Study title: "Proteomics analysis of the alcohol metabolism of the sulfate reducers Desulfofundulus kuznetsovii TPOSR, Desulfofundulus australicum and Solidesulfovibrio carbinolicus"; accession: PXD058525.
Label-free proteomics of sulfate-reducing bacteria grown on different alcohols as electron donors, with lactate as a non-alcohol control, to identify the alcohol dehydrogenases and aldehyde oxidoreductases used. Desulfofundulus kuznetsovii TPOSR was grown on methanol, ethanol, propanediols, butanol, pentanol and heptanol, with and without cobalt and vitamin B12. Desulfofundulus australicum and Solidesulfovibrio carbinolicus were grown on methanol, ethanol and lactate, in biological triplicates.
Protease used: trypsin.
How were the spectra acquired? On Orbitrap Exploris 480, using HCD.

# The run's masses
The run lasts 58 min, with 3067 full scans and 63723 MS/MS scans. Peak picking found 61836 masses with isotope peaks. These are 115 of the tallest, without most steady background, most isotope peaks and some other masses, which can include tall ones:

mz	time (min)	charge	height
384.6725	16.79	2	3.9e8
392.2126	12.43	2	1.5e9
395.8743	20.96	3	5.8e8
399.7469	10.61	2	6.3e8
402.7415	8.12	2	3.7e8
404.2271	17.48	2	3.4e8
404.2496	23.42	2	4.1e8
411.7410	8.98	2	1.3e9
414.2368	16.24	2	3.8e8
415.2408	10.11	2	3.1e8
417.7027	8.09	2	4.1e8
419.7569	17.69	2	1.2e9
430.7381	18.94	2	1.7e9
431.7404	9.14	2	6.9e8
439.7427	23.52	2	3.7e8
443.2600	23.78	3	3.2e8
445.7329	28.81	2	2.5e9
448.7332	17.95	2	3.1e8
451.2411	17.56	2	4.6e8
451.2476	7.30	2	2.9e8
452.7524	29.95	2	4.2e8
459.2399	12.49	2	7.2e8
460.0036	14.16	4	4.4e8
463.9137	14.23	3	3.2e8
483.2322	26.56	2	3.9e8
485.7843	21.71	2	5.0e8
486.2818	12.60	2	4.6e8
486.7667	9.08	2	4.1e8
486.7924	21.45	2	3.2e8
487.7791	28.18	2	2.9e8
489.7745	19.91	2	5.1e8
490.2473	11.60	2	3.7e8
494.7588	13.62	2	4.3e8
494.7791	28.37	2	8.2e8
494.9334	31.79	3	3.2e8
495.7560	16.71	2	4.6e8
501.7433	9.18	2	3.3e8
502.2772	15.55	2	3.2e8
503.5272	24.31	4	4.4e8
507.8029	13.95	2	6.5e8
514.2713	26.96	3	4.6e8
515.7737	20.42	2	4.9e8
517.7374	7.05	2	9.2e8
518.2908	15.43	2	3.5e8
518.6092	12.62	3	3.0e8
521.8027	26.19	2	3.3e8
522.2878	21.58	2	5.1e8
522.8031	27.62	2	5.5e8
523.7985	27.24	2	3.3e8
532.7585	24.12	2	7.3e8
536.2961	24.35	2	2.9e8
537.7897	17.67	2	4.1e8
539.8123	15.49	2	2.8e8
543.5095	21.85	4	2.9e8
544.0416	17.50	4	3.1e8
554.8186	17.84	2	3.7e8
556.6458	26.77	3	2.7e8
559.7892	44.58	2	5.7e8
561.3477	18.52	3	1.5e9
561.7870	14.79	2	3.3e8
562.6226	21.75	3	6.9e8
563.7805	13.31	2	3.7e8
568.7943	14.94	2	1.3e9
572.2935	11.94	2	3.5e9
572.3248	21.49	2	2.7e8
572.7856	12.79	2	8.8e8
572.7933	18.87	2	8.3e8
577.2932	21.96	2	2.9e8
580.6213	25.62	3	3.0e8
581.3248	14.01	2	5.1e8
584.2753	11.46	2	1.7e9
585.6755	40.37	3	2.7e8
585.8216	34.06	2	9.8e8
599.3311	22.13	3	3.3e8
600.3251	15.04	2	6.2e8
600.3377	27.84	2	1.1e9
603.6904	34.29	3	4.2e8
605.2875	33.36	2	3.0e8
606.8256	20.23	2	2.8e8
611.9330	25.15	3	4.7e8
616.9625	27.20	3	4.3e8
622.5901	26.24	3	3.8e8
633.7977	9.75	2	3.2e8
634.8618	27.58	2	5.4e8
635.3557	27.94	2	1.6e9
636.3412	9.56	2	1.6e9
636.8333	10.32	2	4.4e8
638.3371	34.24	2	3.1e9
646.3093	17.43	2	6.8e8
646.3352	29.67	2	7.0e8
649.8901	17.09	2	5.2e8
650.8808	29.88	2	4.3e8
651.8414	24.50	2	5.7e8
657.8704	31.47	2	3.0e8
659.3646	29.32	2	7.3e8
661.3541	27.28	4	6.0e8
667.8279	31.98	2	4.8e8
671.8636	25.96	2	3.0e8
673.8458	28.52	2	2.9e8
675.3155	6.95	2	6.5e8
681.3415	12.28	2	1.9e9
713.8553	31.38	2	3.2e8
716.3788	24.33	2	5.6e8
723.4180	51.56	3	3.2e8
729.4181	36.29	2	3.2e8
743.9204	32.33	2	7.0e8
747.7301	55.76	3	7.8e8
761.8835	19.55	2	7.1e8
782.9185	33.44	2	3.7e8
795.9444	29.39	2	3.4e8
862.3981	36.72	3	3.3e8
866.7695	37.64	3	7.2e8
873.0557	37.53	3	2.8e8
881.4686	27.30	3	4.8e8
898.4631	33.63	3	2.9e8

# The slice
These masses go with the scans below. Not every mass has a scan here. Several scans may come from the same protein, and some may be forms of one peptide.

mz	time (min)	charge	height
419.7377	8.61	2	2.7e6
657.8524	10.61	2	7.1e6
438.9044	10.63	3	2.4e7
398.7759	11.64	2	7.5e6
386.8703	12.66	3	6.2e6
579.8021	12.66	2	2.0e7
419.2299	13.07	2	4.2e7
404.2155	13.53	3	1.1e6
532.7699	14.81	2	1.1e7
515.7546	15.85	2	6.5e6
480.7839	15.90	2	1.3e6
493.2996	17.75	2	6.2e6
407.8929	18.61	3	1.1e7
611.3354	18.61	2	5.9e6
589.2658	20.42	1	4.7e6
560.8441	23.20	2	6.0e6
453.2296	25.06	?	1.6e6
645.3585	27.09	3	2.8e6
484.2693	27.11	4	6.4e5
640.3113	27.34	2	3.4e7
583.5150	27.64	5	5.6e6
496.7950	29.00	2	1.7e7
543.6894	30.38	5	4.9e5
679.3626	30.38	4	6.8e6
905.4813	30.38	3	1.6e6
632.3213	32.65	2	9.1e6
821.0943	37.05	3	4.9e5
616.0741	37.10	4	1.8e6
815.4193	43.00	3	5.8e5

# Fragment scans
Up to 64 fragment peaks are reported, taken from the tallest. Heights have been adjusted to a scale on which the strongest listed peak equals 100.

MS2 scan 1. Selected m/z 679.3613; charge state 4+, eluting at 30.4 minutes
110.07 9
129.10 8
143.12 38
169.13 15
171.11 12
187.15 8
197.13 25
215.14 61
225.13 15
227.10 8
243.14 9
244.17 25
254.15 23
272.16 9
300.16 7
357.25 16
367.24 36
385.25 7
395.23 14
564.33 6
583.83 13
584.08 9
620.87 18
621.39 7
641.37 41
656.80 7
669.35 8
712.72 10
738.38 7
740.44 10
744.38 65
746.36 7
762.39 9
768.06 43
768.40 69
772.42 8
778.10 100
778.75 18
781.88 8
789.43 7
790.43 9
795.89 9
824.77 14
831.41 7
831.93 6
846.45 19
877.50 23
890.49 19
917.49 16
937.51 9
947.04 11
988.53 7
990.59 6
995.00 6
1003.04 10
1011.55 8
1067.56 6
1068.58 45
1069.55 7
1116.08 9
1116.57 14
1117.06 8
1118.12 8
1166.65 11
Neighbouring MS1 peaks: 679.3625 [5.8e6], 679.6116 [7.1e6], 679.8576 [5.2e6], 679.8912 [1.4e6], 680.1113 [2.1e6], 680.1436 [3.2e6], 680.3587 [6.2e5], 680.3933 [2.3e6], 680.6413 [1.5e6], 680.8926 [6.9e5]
Matches:
- ELGIAPEMFEKNDIHIHVPAGATPK (confident, 99%)
Protein: Lon protease (lon, A0A4P6HPL7, Solidesulfovibrio carbinolicus)
Peak assignments: 110.07 = Imm-H, 129.10 = y1-H2O, 215.14 = a2, 225.13 = b2-H2O, 243.14 = b2, 244.17 = y2, 272.16 = a3, 300.16 = b3, 395.23 = b4-H2O, 564.33 = y11 2+, 620.87 = y12 2+, 641.37 = y7, 740.44 = y8, 744.38 = y20 3+, 768.06 = y21 3+, 768.40 = y21 3+ M+1, 790.43 = y15-H2O 2+, 824.77 = y23 3+, 877.50 = y9, 937.51 = y17 2+, 990.59 = y10, 1003.04 = y18 2+, 1067.56 = y19 2+, 1116.08 = y20 2+, 1116.57 = y20 2+ M+1
Looks chimeric with: GVVNAAGPFADAIR/2 at m/z 679.37, with 789.43 = y7, 846.45 = y8, 917.49 = y9, 988.53 = y10

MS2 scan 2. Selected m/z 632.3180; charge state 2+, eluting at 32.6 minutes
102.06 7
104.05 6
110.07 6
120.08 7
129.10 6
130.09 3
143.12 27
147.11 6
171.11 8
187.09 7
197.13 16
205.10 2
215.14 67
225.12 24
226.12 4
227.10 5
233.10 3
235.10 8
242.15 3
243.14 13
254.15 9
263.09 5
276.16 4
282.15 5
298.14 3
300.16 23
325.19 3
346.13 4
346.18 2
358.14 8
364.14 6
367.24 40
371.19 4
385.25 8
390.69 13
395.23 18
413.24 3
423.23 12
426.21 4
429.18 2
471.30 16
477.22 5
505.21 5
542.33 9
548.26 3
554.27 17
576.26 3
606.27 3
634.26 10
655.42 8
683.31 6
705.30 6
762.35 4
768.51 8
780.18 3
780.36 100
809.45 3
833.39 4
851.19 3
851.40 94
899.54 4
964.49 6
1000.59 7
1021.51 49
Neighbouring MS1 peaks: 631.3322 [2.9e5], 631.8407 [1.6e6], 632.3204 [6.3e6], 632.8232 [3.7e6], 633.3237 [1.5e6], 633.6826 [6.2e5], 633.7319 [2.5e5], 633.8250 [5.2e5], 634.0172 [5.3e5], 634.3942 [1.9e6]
Relative to scan 1, the neutral mass is about 1450.79 Da lighter. The peaks in common include scan 1's b2 and b3. Moved by the same mass, divided by the ion's charge: scan 1's y20 2+ to 390.69 (y6 2+ here).
Matches:
- ELGIAPEMFEK (fairly confident, 90%)
Protein: Lon protease (lon, A0A4P6HPL7, Solidesulfovibrio carbinolicus)
Peak assignments: 102.06 = a1, 104.05 = Imm-M, 120.08 = Imm-F, 129.10 = y1-H2O, 130.09 = y1-NH3, 143.12 = int LG-CO, 147.11 = y1, 171.11 = int LG, 215.14 = a2, 225.12 = b2-H2O, 227.10 = int PE, 242.15 = int GIA, 243.14 = b2, 276.16 = y2, 282.15 = b3-H2O, 298.14 = int APE, 300.16 = b3, 358.14 = int PEM, 385.25 = a4, 390.69 = y6 2+, 395.23 = b4-H2O, 413.24 = b4, 423.23 = y3, 426.21 = y7 2+, 429.18 = int APEM, 505.21 = int PEMF, 554.27 = y4, 634.26 = int PEMFE, 683.31 = y5, 762.35 = y6-H2O, 780.36 = y6, 833.39 = y7-H2O, 851.40 = y7, 964.49 = y8, 1021.51 = y9

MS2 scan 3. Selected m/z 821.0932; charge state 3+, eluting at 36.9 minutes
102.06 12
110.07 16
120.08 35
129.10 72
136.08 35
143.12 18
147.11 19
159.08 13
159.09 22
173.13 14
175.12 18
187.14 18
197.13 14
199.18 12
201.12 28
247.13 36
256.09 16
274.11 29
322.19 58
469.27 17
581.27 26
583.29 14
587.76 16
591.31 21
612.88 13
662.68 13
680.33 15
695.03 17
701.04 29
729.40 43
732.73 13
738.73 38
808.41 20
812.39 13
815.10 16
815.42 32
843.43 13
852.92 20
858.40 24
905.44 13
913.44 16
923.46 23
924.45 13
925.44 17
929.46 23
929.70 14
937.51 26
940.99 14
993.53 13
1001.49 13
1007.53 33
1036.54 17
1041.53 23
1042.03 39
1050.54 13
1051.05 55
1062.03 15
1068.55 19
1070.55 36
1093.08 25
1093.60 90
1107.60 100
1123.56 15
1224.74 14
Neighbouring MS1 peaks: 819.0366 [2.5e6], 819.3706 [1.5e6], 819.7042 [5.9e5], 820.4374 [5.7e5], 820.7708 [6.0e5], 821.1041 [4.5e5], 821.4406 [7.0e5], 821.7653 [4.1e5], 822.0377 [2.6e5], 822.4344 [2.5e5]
Matches:
- QAGTRNPVIMLDEIDKVGSDFR (fairly confident, 90%)
Protein: Lon protease (lon, A0A4P6HPL7, Solidesulfovibrio carbinolicus)
Peak assignments: 102.06 = Imm-E, 120.08 = Imm-F, 175.12 = y1, 322.19 = y2, 469.27 = b9 2+, 581.27 = y5, 583.29 = y10 2+, 680.33 = y6, 815.10 = parent-H2O 3+, 815.42 = parent-NH3 3+, 905.44 = y8-H2O, 923.46 = y8, 937.51 = b9, 940.99 = b17 2+, 1036.54 = y9, 1050.54 = b10-H2O, 1062.03 = b20-NH3 2+, 1068.55 = b10, 1070.55 = b20 2+

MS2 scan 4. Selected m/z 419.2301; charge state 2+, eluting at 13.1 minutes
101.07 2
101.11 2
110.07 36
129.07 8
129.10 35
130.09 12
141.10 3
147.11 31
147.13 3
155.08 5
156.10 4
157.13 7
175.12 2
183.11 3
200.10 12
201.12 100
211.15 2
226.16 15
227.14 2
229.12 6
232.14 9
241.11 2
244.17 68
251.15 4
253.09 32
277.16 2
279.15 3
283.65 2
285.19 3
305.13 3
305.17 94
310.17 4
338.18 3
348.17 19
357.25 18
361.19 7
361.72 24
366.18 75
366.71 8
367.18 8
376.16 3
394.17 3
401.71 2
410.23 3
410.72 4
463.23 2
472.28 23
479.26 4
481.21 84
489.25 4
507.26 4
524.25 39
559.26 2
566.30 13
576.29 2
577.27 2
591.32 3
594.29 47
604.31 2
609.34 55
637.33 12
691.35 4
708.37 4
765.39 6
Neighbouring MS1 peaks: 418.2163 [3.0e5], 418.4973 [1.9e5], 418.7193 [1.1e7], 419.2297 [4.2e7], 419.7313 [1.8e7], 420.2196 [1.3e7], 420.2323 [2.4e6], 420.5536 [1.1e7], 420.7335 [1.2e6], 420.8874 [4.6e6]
Matches:
- DIHDIPK (confident, 99%)
Protein: Lon protease (lon, A0A4P6HPL7, Solidesulfovibrio carbinolicus)
Peak assignments: 101.11 = Imm-K, 110.07 = Imm-H, 129.10 = y1-H2O, 130.09 = y1-NH3, 147.11 = y1, 201.12 = a2, 211.15 = int IP, 226.16 = y2-H2O, 227.14 = y2-NH3, 229.12 = b2, 241.11 = b4 2+, 244.17 = y2, 251.15 = int IH, 253.09 = int HD, 305.17 = y5 2+, 338.18 = a3, 348.17 = b3-H2O, 357.25 = y3, 361.72 = y6 2+, 366.18 = b3, 410.23 = parent-H2O 2+, 410.72 = parent-NH3 2+, 463.23 = int HDIP, 472.28 = y4, 479.26 = int IHDI, 481.21 = b4, 566.30 = a5, 576.29 = b5-H2O, 591.32 = y5-H2O, 594.29 = b5, 609.34 = y5, 691.35 = b6
Looks chimeric with: AGAIYEGR/2 at m/z 418.72, with 129.07 = b2, 175.12 = y1, 200.10 = b3, 232.14 = y2, 361.19 = y3, 524.25 = y4, 637.33 = y5, 708.37 = y6, 765.39 = y7

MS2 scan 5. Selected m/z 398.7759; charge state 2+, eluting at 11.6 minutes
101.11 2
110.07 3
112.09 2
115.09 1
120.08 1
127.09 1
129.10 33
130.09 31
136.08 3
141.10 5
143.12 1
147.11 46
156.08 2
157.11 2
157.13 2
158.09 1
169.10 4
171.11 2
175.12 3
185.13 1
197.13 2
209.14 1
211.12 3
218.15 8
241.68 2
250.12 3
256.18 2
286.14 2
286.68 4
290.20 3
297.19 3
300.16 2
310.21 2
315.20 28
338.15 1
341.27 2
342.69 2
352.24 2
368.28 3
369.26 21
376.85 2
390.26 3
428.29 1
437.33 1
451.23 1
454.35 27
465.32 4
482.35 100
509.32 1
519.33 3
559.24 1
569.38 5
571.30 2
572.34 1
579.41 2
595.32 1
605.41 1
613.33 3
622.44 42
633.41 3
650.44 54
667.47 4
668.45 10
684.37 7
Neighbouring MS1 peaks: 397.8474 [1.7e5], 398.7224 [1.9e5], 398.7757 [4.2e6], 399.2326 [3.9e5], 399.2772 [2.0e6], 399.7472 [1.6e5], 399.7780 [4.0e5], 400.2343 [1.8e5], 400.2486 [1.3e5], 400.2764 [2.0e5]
Matches:
- RVIIPAK (confident, 99%)
Protein: Lon protease (lon, A0A4P6HPL7, Solidesulfovibrio carbinolicus)
Peak assignments: 101.11 = Imm-K, 112.09 = Imm-R-NH3, 129.10 = y1-H2O, 130.09 = y1-NH3, 141.10 = int PA-CO, 147.11 = y1, 169.10 = int PA, 218.15 = y2, 241.68 = b4 2+, 256.18 = b2, 290.20 = b5 2+, 297.19 = y3-H2O, 315.20 = y3, 341.27 = a3, 352.24 = b3-NH3, 369.26 = b3, 390.26 = parent-NH3 2+, 428.29 = y4, 454.35 = a4, 465.32 = b4-NH3, 482.35 = b4, 622.44 = a6, 633.41 = b6-NH3, 650.44 = b6

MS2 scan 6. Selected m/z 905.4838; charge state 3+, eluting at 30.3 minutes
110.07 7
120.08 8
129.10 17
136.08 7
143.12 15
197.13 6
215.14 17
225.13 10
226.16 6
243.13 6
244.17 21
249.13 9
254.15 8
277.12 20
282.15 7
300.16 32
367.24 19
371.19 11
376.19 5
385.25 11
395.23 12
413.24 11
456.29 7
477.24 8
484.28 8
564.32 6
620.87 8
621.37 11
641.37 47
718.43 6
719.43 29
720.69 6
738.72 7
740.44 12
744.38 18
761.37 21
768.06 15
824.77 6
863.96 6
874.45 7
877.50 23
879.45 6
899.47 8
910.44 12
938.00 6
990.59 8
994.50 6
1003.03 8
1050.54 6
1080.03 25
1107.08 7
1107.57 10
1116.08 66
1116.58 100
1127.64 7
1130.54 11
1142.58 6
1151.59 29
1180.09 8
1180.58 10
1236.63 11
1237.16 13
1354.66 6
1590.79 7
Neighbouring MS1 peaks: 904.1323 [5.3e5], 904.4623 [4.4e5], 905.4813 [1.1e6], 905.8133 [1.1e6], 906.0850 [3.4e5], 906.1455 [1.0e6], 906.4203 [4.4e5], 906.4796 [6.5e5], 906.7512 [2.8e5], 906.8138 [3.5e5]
The same neutral mass as scan 1, in a different charge state and at about the same time. The peaks in common include that scan's y8, y9, y10, y11 2+, y12 2+, y18 2+, y20 2+ and y23 3+.
Matches:
- ELGIAPEMFEKNDIHIHVPAGATPK (fairly confident, 90%)
Protein: Lon protease (lon, A0A4P6HPL7, Solidesulfovibrio carbinolicus)
Peak assignments: 110.07 = Imm-H, 120.08 = Imm-F, 129.10 = y1-H2O, 197.13 = int VP, 215.14 = a2, 225.13 = b2-H2O, 226.16 = y2-H2O, 243.13 = b2, 244.17 = y2, 249.13 = int FE-CO, 277.12 = int FE, 282.15 = b3-H2O, 300.16 = b3, 385.25 = a4, 395.23 = b4-H2O, 413.24 = b4, 456.29 = a5, 484.28 = b5, 564.32 = y11 2+, 620.87 = y12 2+, 621.37 = y12 2+ M+1, 641.37 = y7, 740.44 = y8, 824.77 = y23 3+, 863.96 = y16 2+, 877.50 = y9, 899.47 = parent-H2O 3+, 990.59 = y10, 994.50 = y18-NH3 2+, 1003.03 = y18 2+, 1107.08 = y20-H2O 2+, 1107.57 = y20-NH3 2+, 1116.08 = y20 2+, 1116.58 = y20 2+ M+1, 1127.64 = y11, 1142.58 = y21-H2O 2+, 1151.59 = y21 2+, 1236.63 = y23 2+

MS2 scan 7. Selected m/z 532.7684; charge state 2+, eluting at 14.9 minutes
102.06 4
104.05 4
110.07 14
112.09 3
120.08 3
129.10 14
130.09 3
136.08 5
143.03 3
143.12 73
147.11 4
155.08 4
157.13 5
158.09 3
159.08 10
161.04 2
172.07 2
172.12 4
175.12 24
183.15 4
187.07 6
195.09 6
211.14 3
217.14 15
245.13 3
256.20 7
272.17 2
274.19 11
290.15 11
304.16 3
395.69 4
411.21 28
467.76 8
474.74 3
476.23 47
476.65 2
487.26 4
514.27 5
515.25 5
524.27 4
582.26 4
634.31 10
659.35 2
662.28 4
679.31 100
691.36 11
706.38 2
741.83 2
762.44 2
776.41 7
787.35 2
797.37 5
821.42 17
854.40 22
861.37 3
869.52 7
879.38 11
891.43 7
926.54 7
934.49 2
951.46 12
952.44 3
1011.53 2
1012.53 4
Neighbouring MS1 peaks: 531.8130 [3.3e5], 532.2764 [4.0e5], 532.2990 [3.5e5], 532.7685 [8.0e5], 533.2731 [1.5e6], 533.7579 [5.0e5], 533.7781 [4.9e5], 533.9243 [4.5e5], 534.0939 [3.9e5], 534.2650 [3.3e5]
Matches:
- LPGYTEQEK (confident, 98%)
Protein: Lon protease (lon, A0A4P6HPL7, Solidesulfovibrio carbinolicus)
Peak assignments: 102.06 = Imm-E, 129.10 = y1-H2O, 130.09 = y1-NH3, 136.08 = Imm-Y, 147.11 = y1, 183.15 = a2, 211.14 = b2, 476.23 = y8 2+, 514.27 = b5-H2O, 515.25 = y4-H2O, 634.31 = y5, 797.37 = y6, 854.40 = y7, 951.46 = y8

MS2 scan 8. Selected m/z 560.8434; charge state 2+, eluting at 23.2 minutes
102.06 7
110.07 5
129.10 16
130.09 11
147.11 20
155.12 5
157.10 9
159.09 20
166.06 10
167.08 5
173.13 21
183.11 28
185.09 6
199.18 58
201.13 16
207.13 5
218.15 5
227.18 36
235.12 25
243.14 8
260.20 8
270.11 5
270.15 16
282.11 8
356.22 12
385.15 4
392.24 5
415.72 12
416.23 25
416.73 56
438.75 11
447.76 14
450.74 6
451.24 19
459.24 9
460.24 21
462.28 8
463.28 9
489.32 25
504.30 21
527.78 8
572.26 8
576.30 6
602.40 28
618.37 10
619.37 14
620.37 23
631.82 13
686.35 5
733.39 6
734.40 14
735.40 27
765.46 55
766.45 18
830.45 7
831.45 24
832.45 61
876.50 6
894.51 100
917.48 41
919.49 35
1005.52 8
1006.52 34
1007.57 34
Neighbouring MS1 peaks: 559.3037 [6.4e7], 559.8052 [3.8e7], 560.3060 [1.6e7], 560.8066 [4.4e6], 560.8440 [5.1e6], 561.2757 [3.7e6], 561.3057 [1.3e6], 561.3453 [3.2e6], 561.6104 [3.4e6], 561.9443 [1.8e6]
Matches:
- ILEYLSVRK (confident, 99%)
Protein: Lon protease (lon, A0A4P6HPL7, Solidesulfovibrio carbinolicus)
Peak assignments: 102.06 = Imm-E, 129.10 = y1-H2O, 130.09 = y1-NH3, 147.11 = y1, 199.18 = a2, 227.18 = b2, 356.22 = b3, 438.75 = y7-H2O 2+, 447.76 = y7 2+, 489.32 = y4, 504.30 = y8 2+, 602.40 = y5, 765.46 = y6, 876.50 = y7-H2O, 894.51 = y7
Looks chimeric with: LSSPDGVAMIK/2 at m/z 559.30, with 201.13 = b2, 260.20 = y2, 462.28 = y4, 618.37 = y6, 733.39 = y7, 830.45 = y8, 917.48 = y9

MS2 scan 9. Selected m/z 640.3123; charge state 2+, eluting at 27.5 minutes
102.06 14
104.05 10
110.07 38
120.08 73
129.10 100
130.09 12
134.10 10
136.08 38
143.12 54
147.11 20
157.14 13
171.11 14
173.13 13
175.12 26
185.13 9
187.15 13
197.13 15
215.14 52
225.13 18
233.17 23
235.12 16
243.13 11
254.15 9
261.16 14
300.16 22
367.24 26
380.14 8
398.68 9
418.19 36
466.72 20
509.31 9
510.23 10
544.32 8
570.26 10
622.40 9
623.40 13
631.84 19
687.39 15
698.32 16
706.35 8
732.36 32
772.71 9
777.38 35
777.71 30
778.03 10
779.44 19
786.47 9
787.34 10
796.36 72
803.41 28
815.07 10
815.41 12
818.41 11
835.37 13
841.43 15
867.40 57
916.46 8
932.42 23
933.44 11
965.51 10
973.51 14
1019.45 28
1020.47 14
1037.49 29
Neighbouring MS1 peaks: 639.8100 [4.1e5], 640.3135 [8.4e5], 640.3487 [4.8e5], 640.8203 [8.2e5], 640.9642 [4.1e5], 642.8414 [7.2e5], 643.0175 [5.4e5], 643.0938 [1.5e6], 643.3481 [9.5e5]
Relative to scan 2, the neutral mass is about 15.99 Da heavier. Shared peaks include that scan's b2, b3 and y1. Moved by the same mass, divided by the ion's charge: that scan's y4 to 570.26, y6 to 796.36, y6 2+ to 398.68, y7 to 867.40, y9 to 1037.49.
Matches:
- ELGIAPEM(+15.99)FEK (fairly confident, 90%)
Protein: Lon protease (lon, A0A4P6HPL7, Solidesulfovibrio carbinolicus)
Peak assignments: 102.06 = a1, 104.05 = Imm-M, 120.08 = Imm-F, 129.10 = y1-H2O, 130.09 = y1-NH3, 147.11 = y1, 215.14 = a2, 225.13 = b2-H2O, 243.13 = b2, 300.16 = b3, 398.68 = y6 2+, 570.26 = y4, 732.36 = y6-CH4SO, 796.36 = y6, 867.40 = y7, 973.51 = y9-CH4SO, 1020.47 = y9-NH3, 1037.49 = y9

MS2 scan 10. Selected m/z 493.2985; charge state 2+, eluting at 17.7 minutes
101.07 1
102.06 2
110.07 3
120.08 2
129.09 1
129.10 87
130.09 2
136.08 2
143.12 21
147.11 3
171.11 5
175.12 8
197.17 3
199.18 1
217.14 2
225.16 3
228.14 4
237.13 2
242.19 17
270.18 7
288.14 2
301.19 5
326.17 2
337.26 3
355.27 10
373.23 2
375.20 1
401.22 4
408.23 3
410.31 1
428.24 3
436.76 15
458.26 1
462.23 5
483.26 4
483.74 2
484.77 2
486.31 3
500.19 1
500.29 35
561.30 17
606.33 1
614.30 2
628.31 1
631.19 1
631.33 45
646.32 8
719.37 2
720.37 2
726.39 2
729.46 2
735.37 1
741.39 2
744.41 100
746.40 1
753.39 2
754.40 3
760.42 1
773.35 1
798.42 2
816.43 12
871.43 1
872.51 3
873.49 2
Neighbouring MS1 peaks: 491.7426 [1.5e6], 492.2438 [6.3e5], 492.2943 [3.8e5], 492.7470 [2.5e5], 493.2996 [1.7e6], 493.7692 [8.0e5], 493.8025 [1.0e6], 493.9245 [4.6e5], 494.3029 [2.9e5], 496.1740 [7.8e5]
Matches:
- LKIMPVER (confident, 99%)
Protein: Lon protease (lon, A0A4P6HPL7, Solidesulfovibrio carbinolicus)
Peak assignments: 102.06 = Imm-E, 175.12 = y1, 225.16 = b2-NH3, 242.19 = b2, 326.17 = int PVE, 337.26 = b3-H2O, 355.27 = b3, 373.23 = int KIM, 428.24 = y7-NH3 2+, 436.76 = y7 2+, 486.31 = b4, 500.29 = y4, 614.30 = y5-NH3, 631.33 = y5, 744.41 = y6, 872.51 = y7

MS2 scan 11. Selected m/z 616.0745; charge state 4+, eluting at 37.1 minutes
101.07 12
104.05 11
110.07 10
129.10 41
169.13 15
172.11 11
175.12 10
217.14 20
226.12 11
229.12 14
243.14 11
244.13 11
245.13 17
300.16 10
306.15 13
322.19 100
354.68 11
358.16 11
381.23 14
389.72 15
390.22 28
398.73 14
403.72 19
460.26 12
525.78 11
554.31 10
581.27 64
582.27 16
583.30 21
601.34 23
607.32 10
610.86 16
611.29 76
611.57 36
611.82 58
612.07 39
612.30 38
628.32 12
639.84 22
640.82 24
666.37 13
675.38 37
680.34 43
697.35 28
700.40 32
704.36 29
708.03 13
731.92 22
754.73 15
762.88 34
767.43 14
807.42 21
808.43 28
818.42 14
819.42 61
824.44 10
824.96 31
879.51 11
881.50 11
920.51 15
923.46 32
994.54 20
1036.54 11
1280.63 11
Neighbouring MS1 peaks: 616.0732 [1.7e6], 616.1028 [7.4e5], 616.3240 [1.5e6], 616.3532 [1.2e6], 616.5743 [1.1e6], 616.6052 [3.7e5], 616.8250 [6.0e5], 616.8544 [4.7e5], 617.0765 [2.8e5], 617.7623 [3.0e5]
Same neutral mass as scan 3, at another charge and at about the same time. Shared peaks include scan 3's y1, y2, y5, y6, y8, y9 and y10 2+.
Matches:
- QAGTRNPVIMLDEIDKVGSDFR (confident, 99%)
Protein: Lon protease (lon, A0A4P6HPL7, Solidesulfovibrio carbinolicus)
Peak assignments: 101.07 = a1, 104.05 = Imm-M, 172.11 = a2, 175.12 = y1, 217.14 = int IM-CO, 229.12 = int LD, 243.14 = int EI, 244.13 = int DK, 245.13 = int IM, 306.15 = b6-NH3 2+, 322.19 = y2, 354.68 = b7-NH3 2+, 358.16 = int LDE, 403.72 = b8-H2O 2+, 460.26 = b9-H2O 2+, 525.78 = b10-H2O 2+, 581.27 = y5, 583.30 = y10 2+, 611.29 = b6-NH3, 611.57 = parent-H2O 4+, 611.82 = parent-NH3 4+, 612.07 = parent-NH3 4+ M+1, 628.32 = b6, 639.84 = b12-H2O 2+, 640.82 = y11 2+, 680.34 = y6, 697.35 = y12 2+, 704.36 = b13-H2O 2+, 754.73 = y20 3+, 762.88 = y13 2+, 807.42 = b8-NH3, 808.43 = y7, 818.42 = b15-H2O 2+, 819.42 = y14 2+, 824.44 = b8, 920.51 = b9-NH3, 923.46 = y8, 1036.54 = y9, 1280.63 = y11
Looks chimeric with: TKQATAVLDALELLDGEKIAPHK/4 at m/z 616.10, with 381.23 = y3, 601.34 = b6, 700.40 = b7, 879.51 = y8, 994.54 = y9

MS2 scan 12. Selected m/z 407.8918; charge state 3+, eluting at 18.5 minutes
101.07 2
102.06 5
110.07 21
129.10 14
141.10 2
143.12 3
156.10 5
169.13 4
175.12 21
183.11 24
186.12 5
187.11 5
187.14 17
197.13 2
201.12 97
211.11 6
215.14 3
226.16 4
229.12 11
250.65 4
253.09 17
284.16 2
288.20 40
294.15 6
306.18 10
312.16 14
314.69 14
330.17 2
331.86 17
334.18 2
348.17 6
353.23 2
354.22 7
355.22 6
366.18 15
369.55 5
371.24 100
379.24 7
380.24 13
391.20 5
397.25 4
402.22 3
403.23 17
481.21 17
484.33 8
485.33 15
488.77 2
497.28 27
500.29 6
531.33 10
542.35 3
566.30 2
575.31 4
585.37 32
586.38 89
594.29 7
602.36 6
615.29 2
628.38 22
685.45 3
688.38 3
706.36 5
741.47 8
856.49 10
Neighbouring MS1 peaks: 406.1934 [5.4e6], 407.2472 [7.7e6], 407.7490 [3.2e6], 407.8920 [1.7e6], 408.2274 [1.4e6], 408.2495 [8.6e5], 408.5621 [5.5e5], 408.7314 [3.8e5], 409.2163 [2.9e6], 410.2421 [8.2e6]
Relative to scan 4, the neutral mass is about 384.21 Da heavier. Shared peaks include that scan's b2, b3, b4 and b5. Shifted by that mass, divided by the ion's charge: that scan's y1 to 531.33 (y4 here), y2 to 628.38 (y5 here), y3 to 741.47 (y6 here), y4 to 856.49 (y7 here), y5 2+ to 497.28 (y8 2+ here).
Matches:
- DIHDIPKDLR (confident, 99%)
Protein: Lon protease (lon, A0A4P6HPL7, Solidesulfovibrio carbinolicus)
Peak assignments: 110.07 = Imm-H, 175.12 = y1, 201.12 = a2, 211.11 = b2-H2O, 226.16 = int PK, 229.12 = b2, 253.09 = int HD, 288.20 = y2, 306.18 = y5-NH3 2+, 314.69 = y5 2+, 331.86 = y8 3+, 348.17 = b3-H2O, 366.18 = b3, 369.55 = y9 3+, 403.23 = y3, 481.21 = b4, 497.28 = y8 2+, 531.33 = y4, 566.30 = a5, 594.29 = b5, 628.38 = y5, 741.47 = y6, 856.49 = y7

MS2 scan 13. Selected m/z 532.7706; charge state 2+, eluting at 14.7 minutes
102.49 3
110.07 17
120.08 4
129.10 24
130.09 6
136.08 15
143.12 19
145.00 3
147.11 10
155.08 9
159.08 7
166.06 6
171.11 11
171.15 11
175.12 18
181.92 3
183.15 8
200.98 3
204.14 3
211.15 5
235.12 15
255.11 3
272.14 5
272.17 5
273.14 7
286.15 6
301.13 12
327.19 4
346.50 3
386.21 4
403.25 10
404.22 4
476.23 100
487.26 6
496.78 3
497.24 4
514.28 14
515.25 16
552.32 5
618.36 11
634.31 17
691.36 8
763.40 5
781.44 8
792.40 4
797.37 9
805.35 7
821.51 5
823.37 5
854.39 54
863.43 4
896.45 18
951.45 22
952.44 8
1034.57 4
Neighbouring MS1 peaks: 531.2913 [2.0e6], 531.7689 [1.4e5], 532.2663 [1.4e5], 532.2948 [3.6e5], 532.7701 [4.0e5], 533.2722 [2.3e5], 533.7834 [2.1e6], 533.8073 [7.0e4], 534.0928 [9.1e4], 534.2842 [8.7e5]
Same precursor as scan 7 and at about the same time. The peaks in common include scan 7's b2, y1, y5, y6, y7, y8 and y8 2+.
Matches:
- LPGYTEQEK (confident, 99%)
Protein: Lon protease (lon, A0A4P6HPL7, Solidesulfovibrio carbinolicus)
Peak assignments: 129.10 = y1-H2O, 130.09 = y1-NH3, 136.08 = Imm-Y, 147.11 = y1, 155.08 = int PG, 183.15 = a2, 211.15 = b2, 386.21 = y3-H2O, 404.22 = y3, 476.23 = y8 2+, 515.25 = y4-H2O, 634.31 = y5, 797.37 = y6, 854.39 = y7, 951.45 = y8

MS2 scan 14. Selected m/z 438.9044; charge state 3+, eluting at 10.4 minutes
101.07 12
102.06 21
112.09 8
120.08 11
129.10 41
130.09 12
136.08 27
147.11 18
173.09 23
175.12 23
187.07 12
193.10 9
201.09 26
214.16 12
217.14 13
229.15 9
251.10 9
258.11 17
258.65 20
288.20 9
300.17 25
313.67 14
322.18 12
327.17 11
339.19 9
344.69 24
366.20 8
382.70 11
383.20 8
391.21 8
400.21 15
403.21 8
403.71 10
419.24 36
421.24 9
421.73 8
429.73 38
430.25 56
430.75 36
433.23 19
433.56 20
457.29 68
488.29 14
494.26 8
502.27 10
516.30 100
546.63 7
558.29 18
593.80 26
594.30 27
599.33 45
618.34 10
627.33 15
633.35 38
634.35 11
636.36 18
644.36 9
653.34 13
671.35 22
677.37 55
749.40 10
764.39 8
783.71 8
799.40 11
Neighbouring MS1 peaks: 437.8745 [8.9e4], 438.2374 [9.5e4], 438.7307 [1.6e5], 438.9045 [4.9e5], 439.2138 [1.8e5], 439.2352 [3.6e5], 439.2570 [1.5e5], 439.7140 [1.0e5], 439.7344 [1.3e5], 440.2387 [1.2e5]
Matches:
- RKAEGEQPPFR (fairly confident, 95%)
Protein: Lon protease (lon, A0A4P6HPL7, Solidesulfovibrio carbinolicus)
Peak assignments: 101.07 = Imm-Q, 102.06 = Imm-E, 112.09 = Imm-R-NH3, 120.08 = Imm-F, 175.12 = y1, 258.11 = int AEG, 258.65 = y4 2+, 322.18 = y2, 327.17 = b6-H2O 2+, 391.21 = b7-H2O 2+, 400.21 = b7 2+, 419.24 = y3, 433.23 = parent-NH3 3+, 433.56 = parent-NH3 3+ M+1, 516.30 = y4, 627.33 = y5-NH3, 644.36 = y5, 653.34 = b6-H2O, 671.35 = b6, 799.40 = b7

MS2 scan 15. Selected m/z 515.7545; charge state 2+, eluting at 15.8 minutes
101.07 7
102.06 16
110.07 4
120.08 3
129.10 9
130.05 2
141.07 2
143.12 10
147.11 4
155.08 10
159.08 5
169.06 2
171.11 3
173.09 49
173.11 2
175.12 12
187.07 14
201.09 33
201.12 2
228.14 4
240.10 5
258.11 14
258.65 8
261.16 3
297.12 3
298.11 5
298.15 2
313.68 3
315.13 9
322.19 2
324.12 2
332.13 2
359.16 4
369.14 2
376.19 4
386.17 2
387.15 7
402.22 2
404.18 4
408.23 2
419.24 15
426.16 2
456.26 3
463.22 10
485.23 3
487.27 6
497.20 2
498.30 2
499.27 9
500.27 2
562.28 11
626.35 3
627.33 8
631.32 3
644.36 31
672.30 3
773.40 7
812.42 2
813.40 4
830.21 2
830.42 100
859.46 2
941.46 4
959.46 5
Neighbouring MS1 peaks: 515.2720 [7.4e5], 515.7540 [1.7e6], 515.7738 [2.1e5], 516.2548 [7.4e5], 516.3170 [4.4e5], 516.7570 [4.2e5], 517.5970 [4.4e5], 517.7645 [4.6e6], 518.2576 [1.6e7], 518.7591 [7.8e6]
Relative to scan 14, this peptide measures about 284.20 Da lighter. Recurring here: scan 14's y1, y2, y3, y4 2+ and y5. Moved by the same mass: scan 14's b6 to 387.15 (b4 here).
Matches:
- AEGEQPPFR (confident, 99%)
Protein: Lon protease (lon, A0A4P6HPL7, Solidesulfovibrio carbinolicus)
Peak assignments: 101.07 = Imm-Q, 102.06 = Imm-E, 120.08 = Imm-F, 159.08 = int EG-CO, 169.06 = int EG-H2O, 173.09 = a2, 175.12 = y1, 187.07 = int EG, 201.09 = b2, 240.10 = b3-H2O, 258.11 = b3, 258.65 = y4 2+, 297.12 = int GEQ-H2O, 315.13 = int GEQ, 322.19 = y2, 359.16 = a4, 369.14 = b4-H2O, 387.15 = b4, 402.22 = y3-NH3, 419.24 = y3, 497.20 = b5-H2O, 499.27 = y4-NH3, 627.33 = y5-NH3, 644.36 = y5, 773.40 = y6, 813.40 = y7-NH3, 830.42 = y7, 941.46 = y8-H2O, 959.46 = y8

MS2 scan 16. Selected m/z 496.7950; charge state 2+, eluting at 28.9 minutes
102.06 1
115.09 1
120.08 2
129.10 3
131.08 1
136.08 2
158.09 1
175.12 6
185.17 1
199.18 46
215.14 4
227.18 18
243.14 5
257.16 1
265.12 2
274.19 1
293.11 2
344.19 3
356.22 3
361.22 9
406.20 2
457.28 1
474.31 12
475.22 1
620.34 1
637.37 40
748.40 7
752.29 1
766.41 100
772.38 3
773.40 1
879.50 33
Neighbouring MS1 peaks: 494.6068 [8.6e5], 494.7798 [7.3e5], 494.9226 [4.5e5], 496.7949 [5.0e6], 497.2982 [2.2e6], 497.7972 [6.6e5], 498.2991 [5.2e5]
Against scan 8, the neutral mass is about 128.10 Da lighter. Shared peaks include that scan's b2 and b3. Moved by the same mass: scan 8's y4 to 361.22 (y3 here), y5 to 474.31 (y4 here), y6 to 637.37 (y5 here), y7 to 766.41 (y6 here).
Matches:
- ILEYLSVR (confident, 99%)
Protein: Lon protease (lon, A0A4P6HPL7, Solidesulfovibrio carbinolicus)
Peak assignments: 102.06 = Imm-E, 136.08 = Imm-Y, 158.09 = y1-NH3, 175.12 = y1, 199.18 = a2, 215.14 = int LE-CO, 227.18 = b2, 243.14 = int LE, 257.16 = y2-NH3, 265.12 = int EY-CO, 274.19 = y2, 293.11 = int EY, 344.19 = y3-NH3, 356.22 = b3, 361.22 = y3, 406.20 = int LEY, 457.28 = y4-NH3, 474.31 = y4, 620.34 = y5-NH3, 637.37 = y5, 748.40 = y6-H2O, 766.41 = y6, 879.50 = y7

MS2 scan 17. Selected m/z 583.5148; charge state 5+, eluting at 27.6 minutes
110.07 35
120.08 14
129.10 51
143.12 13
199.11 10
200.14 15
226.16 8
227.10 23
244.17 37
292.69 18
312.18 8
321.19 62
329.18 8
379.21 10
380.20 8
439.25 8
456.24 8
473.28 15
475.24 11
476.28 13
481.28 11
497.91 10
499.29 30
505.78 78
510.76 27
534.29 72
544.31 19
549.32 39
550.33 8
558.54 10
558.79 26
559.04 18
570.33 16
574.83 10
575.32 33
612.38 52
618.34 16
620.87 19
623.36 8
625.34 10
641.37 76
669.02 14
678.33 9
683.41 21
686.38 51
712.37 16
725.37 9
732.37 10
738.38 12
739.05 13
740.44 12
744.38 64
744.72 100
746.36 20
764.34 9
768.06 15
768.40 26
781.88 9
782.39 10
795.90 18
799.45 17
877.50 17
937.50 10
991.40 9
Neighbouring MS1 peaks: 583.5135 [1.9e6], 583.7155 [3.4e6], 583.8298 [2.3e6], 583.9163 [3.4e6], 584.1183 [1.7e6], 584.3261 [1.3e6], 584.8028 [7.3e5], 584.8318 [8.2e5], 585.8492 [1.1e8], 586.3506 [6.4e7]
Compared with scan 6, this peptide measures about 199.11 Da heavier. Recurring here: scan 6's y2, y7, y8, y9 and y12 2+.
Matches:
- AKELGIAPEMFEKNDIHIHVPAGATPK (confident, 99%)
Protein: Lon protease (lon, A0A4P6HPL7, Solidesulfovibrio carbinolicus)
Peak assignments: 110.07 = Imm-H, 120.08 = Imm-F, 129.10 = y1-H2O, 199.11 = int TP, 200.14 = b2, 226.16 = y2-H2O, 227.10 = int PE, 244.17 = y2, 312.18 = y7-H2O 2+, 321.19 = y7 2+, 329.18 = b3, 439.25 = y9 2+, 456.24 = y5-NH3, 473.28 = y5, 481.28 = b5-H2O, 499.29 = b5, 544.31 = y6, 612.38 = b6, 620.87 = y12 2+, 623.36 = y7-H2O, 625.34 = y17 3+, 641.37 = y7, 669.02 = y18 3+, 683.41 = b7, 725.37 = b19 3+, 740.44 = y8, 744.38 = y20 3+, 744.72 = y20 3+ M+1, 768.06 = y21 3+, 768.40 = y21 3+ M+1, 799.45 = y15 2+, 877.50 = y9, 937.50 = y17 2+

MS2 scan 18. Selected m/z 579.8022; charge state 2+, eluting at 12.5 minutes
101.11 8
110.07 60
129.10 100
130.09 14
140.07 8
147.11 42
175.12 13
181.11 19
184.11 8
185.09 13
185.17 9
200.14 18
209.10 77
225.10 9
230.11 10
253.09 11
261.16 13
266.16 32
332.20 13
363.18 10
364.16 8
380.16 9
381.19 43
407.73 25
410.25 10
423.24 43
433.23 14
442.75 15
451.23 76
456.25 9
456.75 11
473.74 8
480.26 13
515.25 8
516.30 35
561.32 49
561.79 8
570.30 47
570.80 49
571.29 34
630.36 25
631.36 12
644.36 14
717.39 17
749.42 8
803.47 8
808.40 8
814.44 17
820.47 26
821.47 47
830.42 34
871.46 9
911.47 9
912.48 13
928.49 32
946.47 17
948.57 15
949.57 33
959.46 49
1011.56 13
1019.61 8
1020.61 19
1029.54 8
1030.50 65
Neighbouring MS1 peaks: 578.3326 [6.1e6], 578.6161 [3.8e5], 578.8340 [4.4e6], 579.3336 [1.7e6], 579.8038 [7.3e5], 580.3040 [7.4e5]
Against scan 15, the neutral mass is about 128.10 Da heavier. Shared peaks include that scan's y1, y5, y7 and y8. Shifted by that mass: scan 15's b4 to 515.25 (b5 here).
Matches:
- KAEGEQPPFR (confident, 99%)
Protein: Lon protease (lon, A0A4P6HPL7, Solidesulfovibrio carbinolicus)
Peak assignments: 101.11 = a1, 175.12 = y1, 200.14 = b2, 515.25 = b5, 516.30 = y4, 570.80 = parent-H2O 2+, 571.29 = parent-NH3 2+, 644.36 = y5, 830.42 = y7, 959.46 = y8, 1030.50 = y9

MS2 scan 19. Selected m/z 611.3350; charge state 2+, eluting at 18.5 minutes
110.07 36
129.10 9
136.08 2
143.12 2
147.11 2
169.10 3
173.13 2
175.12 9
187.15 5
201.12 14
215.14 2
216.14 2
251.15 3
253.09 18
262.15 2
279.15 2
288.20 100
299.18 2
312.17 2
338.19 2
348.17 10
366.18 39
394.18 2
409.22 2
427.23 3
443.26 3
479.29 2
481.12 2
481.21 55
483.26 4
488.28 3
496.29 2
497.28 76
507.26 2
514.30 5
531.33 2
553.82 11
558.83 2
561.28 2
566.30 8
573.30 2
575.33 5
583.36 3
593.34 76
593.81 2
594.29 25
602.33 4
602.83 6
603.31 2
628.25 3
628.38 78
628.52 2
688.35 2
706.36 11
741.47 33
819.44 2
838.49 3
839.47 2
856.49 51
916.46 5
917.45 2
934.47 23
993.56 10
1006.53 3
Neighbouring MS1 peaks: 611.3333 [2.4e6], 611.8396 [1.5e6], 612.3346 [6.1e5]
Same neutral mass as scan 12, at another charge and at about the same time. The peaks in common include that scan's b5, y1, y2, y4, y5, y6, y7 and y8 2+.
Matches:
- DIHDIPKDLR (confident, 99%)
Protein: Lon protease (lon, A0A4P6HPL7, Solidesulfovibrio carbinolicus)
Peak assignments: 110.07 = Imm-H, 175.12 = y1, 201.12 = a2, 251.15 = int IH, 253.09 = int HD, 288.20 = y2, 338.19 = a3, 348.17 = b3-H2O, 366.18 = b3, 481.21 = b4, 488.28 = y8-H2O 2+, 497.28 = y8 2+, 514.30 = y4-NH3, 531.33 = y4, 553.82 = y9 2+, 566.30 = a5, 594.29 = b5, 602.33 = parent-H2O 2+, 602.83 = parent-NH3 2+, 628.38 = y5, 741.47 = y6, 819.44 = b7, 838.49 = y7-H2O, 839.47 = y7-NH3, 856.49 = y7, 916.46 = b8-H2O, 934.47 = b8, 993.56 = y8

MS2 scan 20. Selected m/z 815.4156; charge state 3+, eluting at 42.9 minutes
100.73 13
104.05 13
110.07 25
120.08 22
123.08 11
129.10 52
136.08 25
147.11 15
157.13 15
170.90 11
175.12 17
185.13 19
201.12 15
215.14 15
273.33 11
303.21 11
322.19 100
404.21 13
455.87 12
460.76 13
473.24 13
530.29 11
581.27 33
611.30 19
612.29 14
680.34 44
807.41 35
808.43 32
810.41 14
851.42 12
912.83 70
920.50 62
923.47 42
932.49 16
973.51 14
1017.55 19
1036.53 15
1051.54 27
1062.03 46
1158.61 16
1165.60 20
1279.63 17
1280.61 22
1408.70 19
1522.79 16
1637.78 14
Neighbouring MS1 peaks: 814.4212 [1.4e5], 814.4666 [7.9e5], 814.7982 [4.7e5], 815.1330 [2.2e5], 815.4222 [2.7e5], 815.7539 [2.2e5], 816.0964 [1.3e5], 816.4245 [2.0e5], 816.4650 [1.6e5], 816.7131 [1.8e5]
Against scan 3, this peptide measures about 17.03 Da lighter. Shared peaks include that scan's y1, y2, y5, y6, y8 and y9. Moved by the same mass, divided by the ion's charge: that scan's b9 2+ to 460.76, b10 to 1051.54, b17 2+ to 932.49, b20 2+ to 1062.03.
Matches:
- (-17.03)-QAGTRNPVIMLDEIDKVGSDFR (confident, 99%)
Protein: Lon protease (lon, A0A4P6HPL7, Solidesulfovibrio carbinolicus)
Peak assignments: 104.05 = Imm-M, 120.08 = Imm-F, 175.12 = y1, 322.19 = y2, 404.21 = b8 2+, 460.76 = b9 2+, 581.27 = y5, 611.30 = b6, 680.34 = y6, 807.41 = b8, 808.43 = y7, 810.41 = y14-H2O 2+, 920.50 = b9, 923.47 = y8, 932.49 = b17 2+, 1036.53 = y9, 1051.54 = b10, 1062.03 = b20 2+, 1158.61 = y21-NH3 2+, 1165.60 = y10, 1279.63 = b12, 1280.61 = y11, 1408.70 = b13

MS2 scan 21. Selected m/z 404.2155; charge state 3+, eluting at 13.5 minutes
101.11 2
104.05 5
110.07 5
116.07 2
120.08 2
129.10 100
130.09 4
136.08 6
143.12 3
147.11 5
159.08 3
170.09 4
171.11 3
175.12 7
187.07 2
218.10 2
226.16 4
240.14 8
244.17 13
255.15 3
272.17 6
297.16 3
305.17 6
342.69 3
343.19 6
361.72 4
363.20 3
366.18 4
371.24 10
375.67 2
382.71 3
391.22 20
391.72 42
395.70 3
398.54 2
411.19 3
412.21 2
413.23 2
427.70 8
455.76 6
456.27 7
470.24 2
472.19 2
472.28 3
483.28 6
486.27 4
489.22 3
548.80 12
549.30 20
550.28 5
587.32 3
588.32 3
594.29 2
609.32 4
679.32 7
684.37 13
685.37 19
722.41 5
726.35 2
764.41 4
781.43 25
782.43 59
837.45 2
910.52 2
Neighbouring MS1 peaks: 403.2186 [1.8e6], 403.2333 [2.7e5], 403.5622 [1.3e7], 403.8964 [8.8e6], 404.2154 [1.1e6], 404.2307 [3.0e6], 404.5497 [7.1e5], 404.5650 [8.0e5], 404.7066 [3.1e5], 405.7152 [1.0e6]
Compared with scan 4, this peptide measures about 373.18 Da heavier. The peaks in common include scan 4's y1, y2, y4, y5 2+ and y6 2+. Shifted by that mass, divided by the ion's charge: that scan's b4 2+ to 427.70 (b7 2+ here).
Matches:
- NMKDIHDIPK (confident, 99%)
Protein: Lon protease (lon, A0A4P6HPL7, Solidesulfovibrio carbinolicus)
Peak assignments: 101.11 = Imm-K, 104.05 = Imm-M, 110.07 = Imm-H, 129.10 = y1-H2O, 130.09 = y1-NH3, 147.11 = y1, 218.10 = a2, 226.16 = y2-H2O, 244.17 = y2, 305.17 = y5 2+, 361.72 = y6 2+, 398.54 = parent-NH3 3+, 427.70 = b7 2+, 472.19 = b4-NH3, 472.28 = y4, 483.28 = y8 2+, 489.22 = b4, 548.80 = y9 2+, 837.45 = y7
Looks chimeric with: IGEKPPTDVPR/3 at m/z 403.56, with 171.11 = b2, 175.12 = y1, 272.17 = y2, 371.24 = y3, 486.27 = y4, 587.32 = y5, 684.37 = y6, 781.43 = y7

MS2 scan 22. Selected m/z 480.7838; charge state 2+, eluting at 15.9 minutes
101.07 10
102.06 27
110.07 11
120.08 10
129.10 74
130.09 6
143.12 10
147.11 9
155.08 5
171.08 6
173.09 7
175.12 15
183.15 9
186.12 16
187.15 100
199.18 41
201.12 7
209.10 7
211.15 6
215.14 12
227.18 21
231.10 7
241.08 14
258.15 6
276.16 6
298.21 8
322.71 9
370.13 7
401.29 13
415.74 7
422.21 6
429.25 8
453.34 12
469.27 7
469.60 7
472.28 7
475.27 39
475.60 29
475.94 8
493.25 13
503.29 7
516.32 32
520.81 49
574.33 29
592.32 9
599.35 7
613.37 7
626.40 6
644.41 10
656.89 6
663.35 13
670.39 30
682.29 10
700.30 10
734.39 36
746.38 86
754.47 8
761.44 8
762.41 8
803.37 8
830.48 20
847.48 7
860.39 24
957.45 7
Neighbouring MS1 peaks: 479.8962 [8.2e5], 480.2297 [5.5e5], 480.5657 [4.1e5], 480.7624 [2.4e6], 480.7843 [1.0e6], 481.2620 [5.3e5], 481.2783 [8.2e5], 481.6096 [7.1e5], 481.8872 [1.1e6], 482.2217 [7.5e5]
Matches:
- ILAAVAAGM(+15.99)K (confident, 99%)
Protein: Lon protease (lon, A0A4P6HPL7, Solidesulfovibrio carbinolicus)
Peak assignments: 129.10 = y1-H2O, 130.09 = y1-NH3, 147.11 = y1, 199.18 = a2, 227.18 = b2, 298.21 = b3, 422.21 = y4, 429.25 = y5-CH4SO, 493.25 = y5, 592.32 = y6, 599.35 = y7-CH4SO, 663.35 = y7, 670.39 = y8-CH4SO, 734.39 = y8, 847.48 = y9
Looks chimeric with: ESGKPLGEKDLLR/3 at m/z 481.28, with 175.12 = y1, 401.29 = y3, 516.32 = y4, 644.41 = y5, 830.48 = y7

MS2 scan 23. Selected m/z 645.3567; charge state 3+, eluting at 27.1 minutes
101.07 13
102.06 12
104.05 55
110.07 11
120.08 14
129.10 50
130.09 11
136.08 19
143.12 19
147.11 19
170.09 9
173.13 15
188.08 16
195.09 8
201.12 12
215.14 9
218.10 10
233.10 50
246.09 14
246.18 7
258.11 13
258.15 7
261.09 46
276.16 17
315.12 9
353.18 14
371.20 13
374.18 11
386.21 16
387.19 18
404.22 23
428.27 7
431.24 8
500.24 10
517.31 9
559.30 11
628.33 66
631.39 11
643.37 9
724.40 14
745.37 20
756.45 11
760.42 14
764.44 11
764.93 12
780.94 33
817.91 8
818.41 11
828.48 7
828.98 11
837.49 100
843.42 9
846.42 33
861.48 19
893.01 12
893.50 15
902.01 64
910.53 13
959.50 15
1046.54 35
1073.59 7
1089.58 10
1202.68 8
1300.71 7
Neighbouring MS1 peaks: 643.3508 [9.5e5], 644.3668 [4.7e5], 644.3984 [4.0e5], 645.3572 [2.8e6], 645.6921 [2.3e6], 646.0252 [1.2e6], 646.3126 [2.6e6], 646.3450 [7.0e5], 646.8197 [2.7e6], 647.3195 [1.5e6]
Matches:
- MELIRLPGYTEQEKVK (confident, 99%)
Protein: Lon protease (lon, A0A4P6HPL7, Solidesulfovibrio carbinolicus)
Peak assignments: 101.07 = Imm-Q, 102.06 = Imm-E, 104.05 = Imm-M, 129.10 = y1-H2O, 130.09 = y1-NH3, 136.08 = Imm-Y, 147.11 = y1, 233.10 = a2, 246.18 = y2, 258.11 = int EQ, 258.15 = int EK, 261.09 = b2, 374.18 = b3, 386.21 = int QEK, 431.24 = y7 2+, 631.39 = y5, 643.37 = b5, 724.40 = y12 2+, 756.45 = b6, 760.42 = y6, 780.94 = y13 2+, 828.48 = y14-H2O 2+, 828.98 = y14-NH3 2+, 837.49 = y14 2+, 861.48 = y7, 893.01 = y15-H2O 2+, 893.50 = b8-NH3, 902.01 = y15 2+, 910.53 = b8, 1073.59 = b9
Looks chimeric with: NMSLTGEMPGVR/2 at m/z 646.31, with 246.09 = b2, 428.27 = y4, 559.30 = y5, 745.37 = y7, 846.42 = y8, 959.50 = y9, 1046.54 = y10

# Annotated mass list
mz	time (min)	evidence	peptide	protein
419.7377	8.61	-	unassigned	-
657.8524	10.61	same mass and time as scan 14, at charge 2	RKAEGEQPPFR	lon
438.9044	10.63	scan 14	RKAEGEQPPFR	lon
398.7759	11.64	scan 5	RVIIPAK	lon
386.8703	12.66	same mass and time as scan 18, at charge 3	KAEGEQPPFR	lon
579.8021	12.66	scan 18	KAEGEQPPFR	lon
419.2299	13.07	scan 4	DIHDIPK	lon
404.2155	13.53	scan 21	NMKDIHDIPK	lon
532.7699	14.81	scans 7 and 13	LPGYTEQEK	lon
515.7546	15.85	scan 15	AEGEQPPFR	lon
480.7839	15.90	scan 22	ILAAVAAGM(+15.99)K	lon
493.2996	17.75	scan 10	LKIMPVER	lon
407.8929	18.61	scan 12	DIHDIPKDLR	lon
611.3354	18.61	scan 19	DIHDIPKDLR	lon
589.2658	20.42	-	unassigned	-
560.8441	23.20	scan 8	ILEYLSVRK	lon
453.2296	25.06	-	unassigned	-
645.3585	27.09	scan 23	MELIRLPGYTEQEKVK	lon
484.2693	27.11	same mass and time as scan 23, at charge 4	MELIRLPGYTEQEKVK	lon
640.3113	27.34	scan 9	ELGIAPEM(+15.99)FEK	lon
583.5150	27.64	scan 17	AKELGIAPEMFEKNDIHIHVPAGATPK	lon
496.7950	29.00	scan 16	ILEYLSVR	lon
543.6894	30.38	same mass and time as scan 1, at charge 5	ELGIAPEMFEKNDIHIHVPAGATPK	lon
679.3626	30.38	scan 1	ELGIAPEMFEKNDIHIHVPAGATPK	lon
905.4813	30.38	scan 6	ELGIAPEMFEKNDIHIHVPAGATPK	lon
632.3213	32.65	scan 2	ELGIAPEMFEK	lon
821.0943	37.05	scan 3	QAGTRNPVIMLDEIDKVGSDFR	lon
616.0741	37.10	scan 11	QAGTRNPVIMLDEIDKVGSDFR	lon
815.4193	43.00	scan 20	(-17.03)-QAGTRNPVIMLDEIDKVGSDFR	lon

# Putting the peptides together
- Scans 1, 2, 3, 4, 5, 6, 7, 8, 9, 10, 11, 12, 13, 14, 15, 16, 17, 18, 19, 20, 21, 22 and 23: 17 peptides of Lon protease (lon, A0A4P6HPL7, Solidesulfovibrio carbinolicus). These scans cover residues 364-372, 442-463, 516-531, 589-599, 679-705, 753-782 and 785-792 of its 808 residues.